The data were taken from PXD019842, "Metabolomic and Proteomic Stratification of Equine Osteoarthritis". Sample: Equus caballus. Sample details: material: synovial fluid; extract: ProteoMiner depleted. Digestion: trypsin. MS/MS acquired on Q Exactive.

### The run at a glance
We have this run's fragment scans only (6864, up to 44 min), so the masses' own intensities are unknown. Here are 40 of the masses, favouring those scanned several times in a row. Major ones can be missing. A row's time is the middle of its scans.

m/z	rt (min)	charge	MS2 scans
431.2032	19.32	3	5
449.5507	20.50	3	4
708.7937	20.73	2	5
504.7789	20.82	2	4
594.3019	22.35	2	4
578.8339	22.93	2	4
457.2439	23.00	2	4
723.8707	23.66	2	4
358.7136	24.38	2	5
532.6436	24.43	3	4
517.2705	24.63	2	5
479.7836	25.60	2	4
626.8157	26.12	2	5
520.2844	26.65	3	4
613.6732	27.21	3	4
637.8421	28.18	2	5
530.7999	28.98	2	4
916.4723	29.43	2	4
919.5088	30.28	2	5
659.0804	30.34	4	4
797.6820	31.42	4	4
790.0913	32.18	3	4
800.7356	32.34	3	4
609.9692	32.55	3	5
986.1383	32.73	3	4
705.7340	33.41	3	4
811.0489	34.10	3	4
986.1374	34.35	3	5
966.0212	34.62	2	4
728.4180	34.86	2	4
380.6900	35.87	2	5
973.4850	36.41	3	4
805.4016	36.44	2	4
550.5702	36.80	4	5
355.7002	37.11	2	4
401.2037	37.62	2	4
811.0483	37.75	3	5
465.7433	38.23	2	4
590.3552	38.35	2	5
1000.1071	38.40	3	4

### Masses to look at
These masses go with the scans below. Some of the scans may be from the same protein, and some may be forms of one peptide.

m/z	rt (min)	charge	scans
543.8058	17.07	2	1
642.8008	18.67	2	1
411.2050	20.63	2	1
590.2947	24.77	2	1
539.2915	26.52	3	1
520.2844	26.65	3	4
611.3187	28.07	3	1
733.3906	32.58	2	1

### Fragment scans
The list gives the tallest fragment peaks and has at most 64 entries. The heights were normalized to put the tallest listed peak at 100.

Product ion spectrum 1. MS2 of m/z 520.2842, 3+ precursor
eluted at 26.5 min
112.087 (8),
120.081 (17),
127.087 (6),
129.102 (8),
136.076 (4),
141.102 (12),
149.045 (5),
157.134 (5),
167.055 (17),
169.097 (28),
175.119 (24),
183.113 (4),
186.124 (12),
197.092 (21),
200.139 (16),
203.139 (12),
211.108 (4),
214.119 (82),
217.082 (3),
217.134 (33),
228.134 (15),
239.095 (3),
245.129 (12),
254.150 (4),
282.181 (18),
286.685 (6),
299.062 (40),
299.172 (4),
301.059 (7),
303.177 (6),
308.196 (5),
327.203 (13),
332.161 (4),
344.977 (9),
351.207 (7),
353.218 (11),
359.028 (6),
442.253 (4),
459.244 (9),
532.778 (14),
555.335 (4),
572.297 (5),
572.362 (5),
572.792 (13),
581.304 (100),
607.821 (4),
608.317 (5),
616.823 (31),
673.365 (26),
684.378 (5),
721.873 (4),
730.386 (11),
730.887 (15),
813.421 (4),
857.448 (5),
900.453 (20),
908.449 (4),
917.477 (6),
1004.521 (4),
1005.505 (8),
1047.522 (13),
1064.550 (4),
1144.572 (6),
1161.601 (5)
Candidate peptides:
1. VNLAPFSEELRQR: high
Protein: Apolipoprotein A-I (APOA1, A0A9L0RR06)
Annotation:
112.087 (8) <imm(R-NH3)>,
120.081 (17) <imm(F)>,
127.087 (6) <unknown>,
129.102 (8) <unknown>,
136.076 (4) <unknown>,
141.102 (12) <internal AP-CO>,
149.045 (5) <unknown>,
157.134 (5) <unknown>,
167.055 (17) <unknown>,
169.097 (28) <internal AP>,
175.119 (24) <y1>,
183.113 (4) <unknown>,
186.124 (12) <a2>,
197.092 (21) <b2-NH3>,
200.139 (16) <internal NL-CO>,
203.139 (12) <unknown>,
211.108 (4) <unknown>,
214.119 (82) <b2>,
217.082 (3) <internal SE>,
217.134 (33) <internal PF-CO>,
228.134 (15) <internal NL>,
239.095 (3) <unknown>,
245.129 (12) <internal PF>,
254.150 (4) <unknown>,
282.181 (18) <internal LAP>,
286.685 (6) <y4++>,
299.062 (40) <unknown>,
299.172 (4) <internal NLA>,
301.059 (7) <unknown>,
303.177 (6) <y2>,
308.196 (5) <unknown>,
327.203 (13) <b3>,
332.161 (4) <internal PFS>,
344.977 (9) <unknown>,
351.207 (7) <y5++>,
353.218 (11) <unknown>,
359.028 (6) <unknown>,
442.253 (4) <y3-NH3>,
459.244 (9) <y7++>,
532.778 (14) <y8++>,
555.335 (4) <y4-NH3>,
572.297 (5) <y9-H2O++>,
572.362 (5) <y4>,
572.792 (13) <y9-NH3++>,
581.304 (100) <y9++>,
607.821 (4) <y10-H2O++>,
608.317 (5) <y10-H2O++ isotope>,
616.823 (31) <y10++>,
673.365 (26) <y11++>,
684.378 (5) <y5-NH3>,
721.873 (4) <y12-NH3++>,
730.386 (11) <y12++>,
730.887 (15) <y12++ isotope>,
813.421 (4) <y6-NH3>,
857.448 (5) <unknown>,
900.453 (20) <y7-NH3>,
908.449 (4) <unknown>,
917.477 (6) <y7>,
1004.521 (4) <unknown>,
1005.505 (8) <unknown>,
1047.522 (13) <y8-NH3>,
1064.550 (4) <y8>,
1144.572 (6) <y9-NH3>,
1161.601 (5) <y9>

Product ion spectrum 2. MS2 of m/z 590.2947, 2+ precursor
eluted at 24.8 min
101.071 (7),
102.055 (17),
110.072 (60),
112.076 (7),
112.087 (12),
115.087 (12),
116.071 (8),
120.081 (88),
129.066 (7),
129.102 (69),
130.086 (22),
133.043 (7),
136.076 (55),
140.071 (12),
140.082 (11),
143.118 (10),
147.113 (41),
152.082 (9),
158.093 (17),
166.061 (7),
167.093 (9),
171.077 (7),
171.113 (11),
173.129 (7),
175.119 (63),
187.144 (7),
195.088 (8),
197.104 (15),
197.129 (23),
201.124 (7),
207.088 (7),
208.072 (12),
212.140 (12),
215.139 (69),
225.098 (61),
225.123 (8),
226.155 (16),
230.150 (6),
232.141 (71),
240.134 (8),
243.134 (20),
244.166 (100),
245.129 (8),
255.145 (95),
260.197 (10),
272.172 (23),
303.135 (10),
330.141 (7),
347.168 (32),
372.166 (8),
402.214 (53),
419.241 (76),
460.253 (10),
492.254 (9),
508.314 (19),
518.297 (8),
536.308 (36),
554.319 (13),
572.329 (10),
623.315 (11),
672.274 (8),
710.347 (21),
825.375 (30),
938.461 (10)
Candidate peptides:
1. SHFNADFTLK: high
Protein: Complement component C9 (C9, P48770)
Annotation:
101.071 (7) <unknown>,
102.055 (17) <unknown>,
110.072 (60) <imm(H)>,
112.076 (7) <unknown>,
112.087 (12) <unknown>,
115.087 (12) <unknown>,
116.071 (8) <unknown>,
120.081 (88) <imm(F)>,
129.066 (7) <unknown>,
129.102 (69) <y1-H2O>,
130.086 (22) <y1-NH3>,
133.043 (7) <unknown>,
136.076 (55) <unknown>,
140.071 (12) <unknown>,
140.082 (11) <unknown>,
143.118 (10) <unknown>,
147.113 (41) <y1>,
152.082 (9) <unknown>,
158.093 (17) <unknown>,
166.061 (7) <unknown>,
167.093 (9) <unknown>,
171.077 (7) <unknown>,
171.113 (11) <unknown>,
173.129 (7) <unknown>,
175.119 (63) <unknown>,
187.144 (7) <unknown>,
195.088 (8) <unknown>,
197.104 (15) <a2>,
197.129 (23) <unknown>,
201.124 (7) <unknown>,
207.088 (7) <b2-H2O>,
208.072 (12) <unknown>,
212.140 (12) <unknown>,
215.139 (69) <unknown>,
225.098 (61) <b2>,
225.123 (8) <unknown>,
226.155 (16) <unknown>,
230.150 (6) <unknown>,
232.141 (71) <unknown>,
240.134 (8) <unknown>,
243.134 (20) <unknown>,
244.166 (100) <unknown>,
245.129 (8) <unknown>,
255.145 (95) <unknown>,
260.197 (10) <y2>,
272.172 (23) <unknown>,
303.135 (10) <unknown>,
330.141 (7) <unknown>,
347.168 (32) <unknown>,
372.166 (8) <b3>,
402.214 (53) <unknown>,
419.241 (76) <unknown>,
460.253 (10) <unknown>,
492.254 (9) <unknown>,
508.314 (19) <y4>,
518.297 (8) <unknown>,
536.308 (36) <unknown>,
554.319 (13) <unknown>,
572.329 (10) <unknown>,
623.315 (11) <unknown>,
672.274 (8) <b6>,
710.347 (21) <unknown>,
825.375 (30) <unknown>,
938.461 (10) <y8-NH3>

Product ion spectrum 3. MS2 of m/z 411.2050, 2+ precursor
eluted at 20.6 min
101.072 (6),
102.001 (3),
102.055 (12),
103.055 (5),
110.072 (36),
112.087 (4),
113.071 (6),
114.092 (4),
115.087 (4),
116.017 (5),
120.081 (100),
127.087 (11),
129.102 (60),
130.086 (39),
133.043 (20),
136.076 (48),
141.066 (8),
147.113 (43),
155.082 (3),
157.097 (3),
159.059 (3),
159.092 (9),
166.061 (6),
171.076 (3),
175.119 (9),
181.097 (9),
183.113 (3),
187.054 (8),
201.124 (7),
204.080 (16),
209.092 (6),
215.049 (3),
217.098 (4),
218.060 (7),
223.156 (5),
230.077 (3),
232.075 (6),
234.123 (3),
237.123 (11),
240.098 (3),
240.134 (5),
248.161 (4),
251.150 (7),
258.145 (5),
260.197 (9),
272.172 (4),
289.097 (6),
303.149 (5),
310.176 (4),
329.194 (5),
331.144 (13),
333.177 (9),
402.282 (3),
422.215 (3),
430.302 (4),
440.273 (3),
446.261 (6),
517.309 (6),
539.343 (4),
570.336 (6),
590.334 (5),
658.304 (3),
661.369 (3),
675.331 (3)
Candidate peptides:
1. C[Carbamidomethyl]AC[Carbamidomethyl]GILK: high
Protein: Vitamin K-dependent protein Z (PROZ, F6SR87)
Annotation:
101.072 (6) <unknown>,
102.001 (3) <unknown>,
102.055 (12) <unknown>,
103.055 (5) <unknown>,
110.072 (36) <unknown>,
112.087 (4) <unknown>,
113.071 (6) <unknown>,
114.092 (4) <unknown>,
115.087 (4) <unknown>,
116.017 (5) <unknown>,
120.081 (100) <unknown>,
127.087 (11) <unknown>,
129.102 (60) <y1-H2O>,
130.086 (39) <y1-NH3>,
133.043 (20) <a1>,
136.076 (48) <unknown>,
141.066 (8) <unknown>,
147.113 (43) <y1>,
155.082 (3) <unknown>,
157.097 (3) <unknown>,
159.059 (3) <unknown>,
159.092 (9) <unknown>,
166.061 (6) <unknown>,
171.076 (3) <unknown>,
175.119 (9) <unknown>,
181.097 (9) <unknown>,
183.113 (3) <unknown>,
187.054 (8) <unknown>,
201.124 (7) <unknown>,
204.080 (16) <a2>,
209.092 (6) <unknown>,
215.049 (3) <unknown>,
217.098 (4) <unknown>,
218.060 (7) <unknown>,
223.156 (5) <unknown>,
230.077 (3) <unknown>,
232.075 (6) <b2>,
234.123 (3) <unknown>,
237.123 (11) <unknown>,
240.098 (3) <unknown>,
240.134 (5) <unknown>,
248.161 (4) <unknown>,
251.150 (7) <unknown>,
258.145 (5) <unknown>,
260.197 (9) <y2>,
272.172 (4) <unknown>,
289.097 (6) <internal AC[Carbamidomethyl]G>,
303.149 (5) <unknown>,
310.176 (4) <unknown>,
329.194 (5) <unknown>,
331.144 (13) <internal C[Carbamidomethyl]GI>,
333.177 (9) <unknown>,
402.282 (3) <unknown>,
422.215 (3) <unknown>,
430.302 (4) <y4>,
440.273 (3) <unknown>,
446.261 (6) <unknown>,
517.309 (6) <unknown>,
539.343 (4) <unknown>,
570.336 (6) <unknown>,
590.334 (5) <y5>,
658.304 (3) <unknown>,
661.369 (3) <y6>,
675.331 (3) <unknown>

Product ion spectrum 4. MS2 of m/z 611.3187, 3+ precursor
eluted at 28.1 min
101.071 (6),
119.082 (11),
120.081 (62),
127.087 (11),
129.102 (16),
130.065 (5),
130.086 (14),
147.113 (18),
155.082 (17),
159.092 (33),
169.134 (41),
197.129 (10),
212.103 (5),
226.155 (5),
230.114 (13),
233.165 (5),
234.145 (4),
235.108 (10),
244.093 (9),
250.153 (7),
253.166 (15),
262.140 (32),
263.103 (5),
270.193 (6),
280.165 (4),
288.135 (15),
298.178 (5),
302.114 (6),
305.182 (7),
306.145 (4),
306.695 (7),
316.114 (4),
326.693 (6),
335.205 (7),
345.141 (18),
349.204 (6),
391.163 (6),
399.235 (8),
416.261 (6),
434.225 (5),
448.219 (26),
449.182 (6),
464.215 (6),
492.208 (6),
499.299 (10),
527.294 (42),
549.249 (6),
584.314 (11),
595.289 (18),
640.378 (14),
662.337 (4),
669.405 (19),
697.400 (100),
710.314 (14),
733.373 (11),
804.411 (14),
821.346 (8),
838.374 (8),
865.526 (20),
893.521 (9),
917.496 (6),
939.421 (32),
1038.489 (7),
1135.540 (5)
Candidate peptides:
1. LREQLGPVTQDFWDK: high
Protein: Apolipoprotein A-I (APOA1, A0A9L0RR06)
Annotation:
101.071 (6) <imm(Q)>,
119.082 (11) <unknown>,
120.081 (62) <imm(F)>,
127.087 (11) <b2-NH3++>,
129.102 (16) <y1-H2O>,
130.065 (5) <unknown>,
130.086 (14) <y1-NH3>,
147.113 (18) <y1>,
155.082 (17) <internal GP>,
159.092 (33) <imm(W)>,
169.134 (41) <internal PV-CO>,
197.129 (10) <internal PV>,
212.103 (5) <internal TQ-H2O>,
226.155 (5) <unknown>,
230.114 (13) <internal TQ>,
233.165 (5) <unknown>,
234.145 (4) <unknown>,
235.108 (10) <internal DF-CO>,
244.093 (9) <internal QD>,
250.153 (7) <unknown>,
253.166 (15) <b2-NH3>,
262.140 (32) <y2>,
263.103 (5) <internal DF>,
270.193 (6) <b2>,
280.165 (4) <internal PVT-H2O>,
288.135 (15) <unknown>,
298.178 (5) <internal PVT>,
302.114 (6) <internal WD>,
305.182 (7) <unknown>,
306.145 (4) <unknown>,
306.695 (7) <unknown>,
316.114 (4) <unknown>,
326.693 (6) <unknown>,
335.205 (7) <unknown>,
345.141 (18) <internal TQD>,
349.204 (6) <b6++>,
391.163 (6) <internal QDF>,
399.235 (8) <b3>,
416.261 (6) <unknown>,
434.225 (5) <unknown>,
448.219 (26) <y3>,
449.182 (6) <internal DFW>,
464.215 (6) <unknown>,
492.208 (6) <internal TQDF>,
499.299 (10) <a4>,
527.294 (42) <b4>,
549.249 (6) <unknown>,
584.314 (11) <unknown>,
595.289 (18) <y4>,
640.378 (14) <b5>,
662.337 (4) <unknown>,
669.405 (19) <a6>,
697.400 (100) <b6>,
710.314 (14) <y5>,
733.373 (11) <unknown>,
804.411 (14) <unknown>,
821.346 (8) <y6-NH3>,
838.374 (8) <y6>,
865.526 (20) <a8>,
893.521 (9) <b8>,
917.496 (6) <unknown>,
939.421 (32) <y7>,
1038.489 (7) <y8>,
1135.540 (5) <y9>
Likely co-fragmented peptide: ASFLAAIDEASK (2+), giving 234.145: y2, 305.182: y3, 306.145: b3, 434.225: y4, 549.249: y5, 662.337: y6, 733.373: y7, 804.411: y8, 917.496: y9

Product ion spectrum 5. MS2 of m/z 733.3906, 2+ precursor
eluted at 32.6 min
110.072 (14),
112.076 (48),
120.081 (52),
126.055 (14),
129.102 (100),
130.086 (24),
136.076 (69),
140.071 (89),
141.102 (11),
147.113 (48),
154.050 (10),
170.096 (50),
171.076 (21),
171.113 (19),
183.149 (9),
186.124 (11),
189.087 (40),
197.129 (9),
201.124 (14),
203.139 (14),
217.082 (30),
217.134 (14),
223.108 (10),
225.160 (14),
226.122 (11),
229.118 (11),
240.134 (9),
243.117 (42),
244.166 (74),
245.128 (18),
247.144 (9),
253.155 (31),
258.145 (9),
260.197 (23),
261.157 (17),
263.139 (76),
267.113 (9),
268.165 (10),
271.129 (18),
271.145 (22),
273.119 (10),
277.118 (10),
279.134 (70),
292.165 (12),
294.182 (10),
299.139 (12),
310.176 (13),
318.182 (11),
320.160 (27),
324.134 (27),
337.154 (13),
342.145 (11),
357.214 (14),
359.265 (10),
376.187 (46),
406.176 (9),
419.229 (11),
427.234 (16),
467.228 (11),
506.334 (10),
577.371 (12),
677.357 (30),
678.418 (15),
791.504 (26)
Candidate peptides:
1. SEGNTWLTAFVLK: high
Protein: Alpha-2-macroglobulin (A2M, F6RI47)
Annotation:
110.072 (14) <unknown>,
112.076 (48) <unknown>,
120.081 (52) <imm(F)>,
126.055 (14) <unknown>,
129.102 (100) <y1-H2O>,
130.086 (24) <y1-NH3>,
136.076 (69) <unknown>,
140.071 (89) <unknown>,
141.102 (11) <unknown>,
147.113 (48) <y1>,
154.050 (10) <unknown>,
170.096 (50) <unknown>,
171.076 (21) <unknown>,
171.113 (19) <unknown>,
183.149 (9) <unknown>,
186.124 (11) <unknown>,
189.087 (40) <a2>,
197.129 (9) <unknown>,
201.124 (14) <unknown>,
203.139 (14) <unknown>,
217.082 (30) <b2>,
217.134 (14) <unknown>,
223.108 (10) <unknown>,
225.160 (14) <unknown>,
226.122 (11) <unknown>,
229.118 (11) <unknown>,
240.134 (9) <unknown>,
243.117 (42) <unknown>,
244.166 (74) <unknown>,
245.128 (18) <unknown>,
247.144 (9) <unknown>,
253.155 (31) <unknown>,
258.145 (9) <unknown>,
260.197 (23) <y2>,
261.157 (17) <unknown>,
263.139 (76) <unknown>,
267.113 (9) <unknown>,
268.165 (10) <unknown>,
271.129 (18) <unknown>,
271.145 (22) <unknown>,
273.119 (10) <unknown>,
277.118 (10) <unknown>,
279.134 (70) <unknown>,
292.165 (12) <unknown>,
294.182 (10) <unknown>,
299.139 (12) <unknown>,
310.176 (13) <unknown>,
318.182 (11) <unknown>,
320.160 (27) <unknown>,
324.134 (27) <unknown>,
337.154 (13) <unknown>,
342.145 (11) <unknown>,
357.214 (14) <unknown>,
359.265 (10) <y3>,
376.187 (46) <unknown>,
406.176 (9) <unknown>,
419.229 (11) <unknown>,
427.234 (16) <unknown>,
467.228 (11) <unknown>,
506.334 (10) <y4>,
577.371 (12) <y5>,
677.357 (30) <unknown>,
678.418 (15) <y6>,
791.504 (26) <y7>

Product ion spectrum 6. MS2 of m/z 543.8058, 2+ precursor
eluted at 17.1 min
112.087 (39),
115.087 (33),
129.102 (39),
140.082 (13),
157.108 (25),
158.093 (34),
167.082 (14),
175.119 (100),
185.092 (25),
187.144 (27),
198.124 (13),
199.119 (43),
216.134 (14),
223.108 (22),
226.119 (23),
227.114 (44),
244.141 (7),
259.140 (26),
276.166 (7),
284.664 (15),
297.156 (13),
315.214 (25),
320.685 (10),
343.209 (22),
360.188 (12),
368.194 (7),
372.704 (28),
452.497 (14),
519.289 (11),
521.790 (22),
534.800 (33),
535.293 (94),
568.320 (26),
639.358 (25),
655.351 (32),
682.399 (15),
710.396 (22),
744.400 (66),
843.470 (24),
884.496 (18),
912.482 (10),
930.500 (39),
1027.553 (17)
Candidate peptides:
1. RSVPQAATTR: high
Protein: Carboxypeptidase N catalytic chain (CPN1, F6WZA8)
Annotation:
112.087 (39) <imm(R-NH3)>,
115.087 (33) <unknown>,
129.102 (39) <unknown>,
140.082 (13) <unknown>,
157.108 (25) <y1-H2O>,
158.093 (34) <y1-NH3>,
167.082 (14) <unknown>,
175.119 (100) <y1>,
185.092 (25) <unknown>,
187.144 (27) <unknown>,
198.124 (13) <internal PQ-CO>,
199.119 (43) <unknown>,
216.134 (14) <unknown>,
223.108 (22) <unknown>,
226.119 (23) <internal PQ>,
227.114 (44) <b2-NH3>,
244.141 (7) <b2>,
259.140 (26) <y2-NH3>,
276.166 (7) <y2>,
284.664 (15) <b5++>,
297.156 (13) <internal PQA>,
315.214 (25) <a3>,
320.685 (10) <unknown>,
343.209 (22) <b3>,
360.188 (12) <y3-NH3>,
368.194 (7) <internal PQAA>,
372.704 (28) <y7++>,
452.497 (14) <unknown>,
519.289 (11) <y5>,
521.790 (22) <unknown>,
534.800 (33) <parent-H2O++>,
535.293 (94) <parent-NH3++>,
568.320 (26) <b5>,
639.358 (25) <b6>,
655.351 (32) <unknown>,
682.399 (15) <a7>,
710.396 (22) <b7>,
744.400 (66) <y7>,
843.470 (24) <y8>,
884.496 (18) <a9>,
912.482 (10) <b9>,
930.500 (39) <y9>,
1027.553 (17) <unknown>

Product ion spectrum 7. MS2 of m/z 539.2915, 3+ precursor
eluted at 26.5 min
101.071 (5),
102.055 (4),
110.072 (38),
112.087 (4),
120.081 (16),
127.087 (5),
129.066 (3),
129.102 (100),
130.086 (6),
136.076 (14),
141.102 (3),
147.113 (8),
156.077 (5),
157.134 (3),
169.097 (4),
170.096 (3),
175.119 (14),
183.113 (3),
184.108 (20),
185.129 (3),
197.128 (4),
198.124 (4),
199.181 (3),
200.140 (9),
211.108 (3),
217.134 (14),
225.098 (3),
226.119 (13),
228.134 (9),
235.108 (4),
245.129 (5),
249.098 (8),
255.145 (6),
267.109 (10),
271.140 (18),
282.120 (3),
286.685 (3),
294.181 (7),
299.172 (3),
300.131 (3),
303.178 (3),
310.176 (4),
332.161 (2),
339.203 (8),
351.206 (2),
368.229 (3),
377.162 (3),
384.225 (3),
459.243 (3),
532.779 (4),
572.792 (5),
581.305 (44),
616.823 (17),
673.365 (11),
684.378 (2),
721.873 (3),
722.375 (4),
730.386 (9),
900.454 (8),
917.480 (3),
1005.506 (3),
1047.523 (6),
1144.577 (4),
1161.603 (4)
Compared with scan 1, this peptide measures about 57.02 Da heavier. Recurring here: scan 1's y7, y7++, y8++, y9, y9++, y10++, y11++ and y12++. Moved by the same mass: scan 1's b2 to 271.140, b3 to 384.225.
Candidate peptides:
1. [Carbamidomethyl]-VNLAPFSEELRQR: fairly high
Protein: Apolipoprotein A-I (APOA1, A0A9L0RR06)
Annotation:
101.071 (5) <imm(Q)>,
102.055 (4) <imm(E)>,
110.072 (38) <unknown>,
112.087 (4) <imm(R-NH3)>,
120.081 (16) <imm(F)>,
127.087 (5) <unknown>,
129.066 (3) <unknown>,
129.102 (100) <a1>,
130.086 (6) <unknown>,
136.076 (14) <unknown>,
141.102 (3) <internal AP-CO>,
147.113 (8) <unknown>,
156.077 (5) <unknown>,
157.134 (3) <internal LA-CO>,
169.097 (4) <internal AP>,
170.096 (3) <unknown>,
175.119 (14) <y1>,
183.113 (3) <unknown>,
184.108 (20) <unknown>,
185.129 (3) <internal LA>,
197.128 (4) <unknown>,
198.124 (4) <unknown>,
199.181 (3) <unknown>,
200.140 (9) <internal NL-CO>,
211.108 (3) <unknown>,
217.134 (14) <internal PF-CO>,
225.098 (3) <unknown>,
226.119 (13) <unknown>,
228.134 (9) <internal NL>,
235.108 (4) <internal FS>,
245.129 (5) <internal PF>,
249.098 (8) <unknown>,
255.145 (6) <unknown>,
267.109 (10) <unknown>,
271.140 (18) <b2>,
282.120 (3) <unknown>,
286.685 (3) <y4++>,
294.181 (7) <unknown>,
299.172 (3) <internal NLA>,
300.131 (3) <unknown>,
303.178 (3) <y2>,
310.176 (4) <unknown>,
332.161 (2) <internal PFS>,
339.203 (8) <unknown>,
351.206 (2) <y5++>,
368.229 (3) <unknown>,
377.162 (3) <unknown>,
384.225 (3) <b3>,
459.243 (3) <y7++>,
532.779 (4) <y8++>,
572.792 (5) <y9-NH3++>,
581.305 (44) <y9++>,
616.823 (17) <y10++>,
673.365 (11) <y11++>,
684.378 (2) <y5-NH3>,
721.873 (3) <y12-NH3++>,
722.375 (4) <y12-NH3++ isotope>,
730.386 (9) <y12++>,
900.454 (8) <y7-NH3>,
917.480 (3) <y7>,
1005.506 (3) <unknown>,
1047.523 (6) <y8-NH3>,
1144.577 (4) <y9-NH3>,
1161.603 (4) <y9>

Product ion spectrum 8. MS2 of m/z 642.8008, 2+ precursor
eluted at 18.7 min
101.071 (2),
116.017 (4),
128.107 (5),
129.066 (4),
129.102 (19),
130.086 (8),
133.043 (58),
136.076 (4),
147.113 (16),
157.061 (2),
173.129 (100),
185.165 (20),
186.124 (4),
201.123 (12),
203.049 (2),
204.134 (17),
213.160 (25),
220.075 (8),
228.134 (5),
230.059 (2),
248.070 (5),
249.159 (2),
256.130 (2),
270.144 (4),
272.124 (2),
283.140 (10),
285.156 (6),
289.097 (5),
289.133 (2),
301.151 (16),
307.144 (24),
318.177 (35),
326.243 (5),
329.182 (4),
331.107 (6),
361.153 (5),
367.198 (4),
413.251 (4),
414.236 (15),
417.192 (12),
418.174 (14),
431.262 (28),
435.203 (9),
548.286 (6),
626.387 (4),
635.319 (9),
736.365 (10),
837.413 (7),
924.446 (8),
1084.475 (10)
Candidate peptides:
1. SIC[Carbamidomethyl]STTSIQC[Carbamidomethyl]K: high
Protein: Ribonuclease 4 (RNASE4, W0UVF5)
Annotation:
101.071 (2) <imm(Q)>,
116.017 (4) <unknown>,
128.107 (5) <unknown>,
129.066 (4) <unknown>,
129.102 (19) <y1-H2O>,
130.086 (8) <y1-NH3>,
133.043 (58) <imm(C(cam))>,
136.076 (4) <unknown>,
147.113 (16) <y1>,
157.061 (2) <unknown>,
173.129 (100) <a2>,
185.165 (20) <unknown>,
186.124 (4) <unknown>,
201.123 (12) <b2>,
203.049 (2) <unknown>,
204.134 (17) <unknown>,
213.160 (25) <unknown>,
220.075 (8) <internal C[Carbamidomethyl]S-CO>,
228.134 (5) <unknown>,
230.059 (2) <internal C[Carbamidomethyl]S-H2O>,
248.070 (5) <internal C[Carbamidomethyl]S>,
249.159 (2) <unknown>,
256.130 (2) <unknown>,
270.144 (4) <unknown>,
272.124 (2) <unknown>,
283.140 (10) <unknown>,
285.156 (6) <unknown>,
289.097 (5) <internal QC[Carbamidomethyl]>,
289.133 (2) <y2-H2O>,
301.151 (16) <unknown>,
307.144 (24) <y2>,
318.177 (35) <unknown>,
326.243 (5) <unknown>,
329.182 (4) <internal SIQ>,
331.107 (6) <unknown>,
361.153 (5) <b3>,
367.198 (4) <unknown>,
413.251 (4) <unknown>,
414.236 (15) <unknown>,
417.192 (12) <y3-H2O>,
418.174 (14) <y3-NH3>,
431.262 (28) <unknown>,
435.203 (9) <y3>,
548.286 (6) <y4>,
626.387 (4) <unknown>,
635.319 (9) <y5>,
736.365 (10) <y6>,
837.413 (7) <y7>,
924.446 (8) <y8>,
1084.475 (10) <y9>

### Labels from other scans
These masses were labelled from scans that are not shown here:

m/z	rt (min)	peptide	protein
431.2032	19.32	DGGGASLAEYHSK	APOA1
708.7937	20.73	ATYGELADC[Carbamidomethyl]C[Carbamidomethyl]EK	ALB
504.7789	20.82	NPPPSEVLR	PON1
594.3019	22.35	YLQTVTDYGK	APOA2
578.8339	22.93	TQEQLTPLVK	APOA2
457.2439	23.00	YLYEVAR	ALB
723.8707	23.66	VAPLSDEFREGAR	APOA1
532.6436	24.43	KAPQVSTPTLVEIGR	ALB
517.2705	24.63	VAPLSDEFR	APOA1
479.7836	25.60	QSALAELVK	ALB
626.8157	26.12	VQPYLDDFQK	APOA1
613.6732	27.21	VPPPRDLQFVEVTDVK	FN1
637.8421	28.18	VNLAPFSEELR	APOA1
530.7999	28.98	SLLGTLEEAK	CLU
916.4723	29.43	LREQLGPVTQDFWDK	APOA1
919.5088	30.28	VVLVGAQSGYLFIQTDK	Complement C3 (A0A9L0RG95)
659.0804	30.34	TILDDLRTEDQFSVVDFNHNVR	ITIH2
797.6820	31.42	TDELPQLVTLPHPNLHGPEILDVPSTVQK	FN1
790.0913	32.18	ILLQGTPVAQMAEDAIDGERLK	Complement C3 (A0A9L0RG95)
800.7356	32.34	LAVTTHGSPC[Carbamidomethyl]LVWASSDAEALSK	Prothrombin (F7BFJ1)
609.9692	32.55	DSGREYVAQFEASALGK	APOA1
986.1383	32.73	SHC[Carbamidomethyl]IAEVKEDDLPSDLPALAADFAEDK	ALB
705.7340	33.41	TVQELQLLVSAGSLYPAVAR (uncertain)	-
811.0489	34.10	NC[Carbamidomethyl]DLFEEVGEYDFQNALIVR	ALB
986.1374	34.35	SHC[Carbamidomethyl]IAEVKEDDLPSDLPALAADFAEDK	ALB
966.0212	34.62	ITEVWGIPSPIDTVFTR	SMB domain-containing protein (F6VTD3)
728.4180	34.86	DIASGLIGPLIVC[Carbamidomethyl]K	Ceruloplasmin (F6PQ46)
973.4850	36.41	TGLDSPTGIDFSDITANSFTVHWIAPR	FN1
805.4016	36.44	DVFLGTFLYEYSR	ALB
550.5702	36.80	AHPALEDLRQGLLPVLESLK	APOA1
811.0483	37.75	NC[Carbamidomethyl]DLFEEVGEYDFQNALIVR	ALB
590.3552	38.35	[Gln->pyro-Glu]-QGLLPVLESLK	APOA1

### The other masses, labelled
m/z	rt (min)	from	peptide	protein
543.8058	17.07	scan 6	RSVPQAATTR	CPN1
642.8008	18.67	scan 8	SIC[Carbamidomethyl]STTSIQC[Carbamidomethyl]K	RNASE4
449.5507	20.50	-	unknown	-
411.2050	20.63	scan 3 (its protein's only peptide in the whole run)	C[Carbamidomethyl]AC[Carbamidomethyl]GILK	PROZ (rests on one peptide)
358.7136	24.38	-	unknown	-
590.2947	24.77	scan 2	SHFNADFTLK	C9
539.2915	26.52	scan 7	[Carbamidomethyl]-VNLAPFSEELRQR	APOA1
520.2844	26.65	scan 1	VNLAPFSEELRQR	APOA1
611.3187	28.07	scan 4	LREQLGPVTQDFWDK	APOA1
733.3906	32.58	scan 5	SEGNTWLTAFVLK	A2M
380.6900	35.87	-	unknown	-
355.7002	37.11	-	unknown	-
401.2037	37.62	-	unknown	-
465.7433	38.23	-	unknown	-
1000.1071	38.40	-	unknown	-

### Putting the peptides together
- Scans 1, 4 and 7: 2 peptides of Apolipoprotein A-I (APOA1, A0A9L0RR06). These scans cover residues 83-97 and 169-181 of its 251 residues.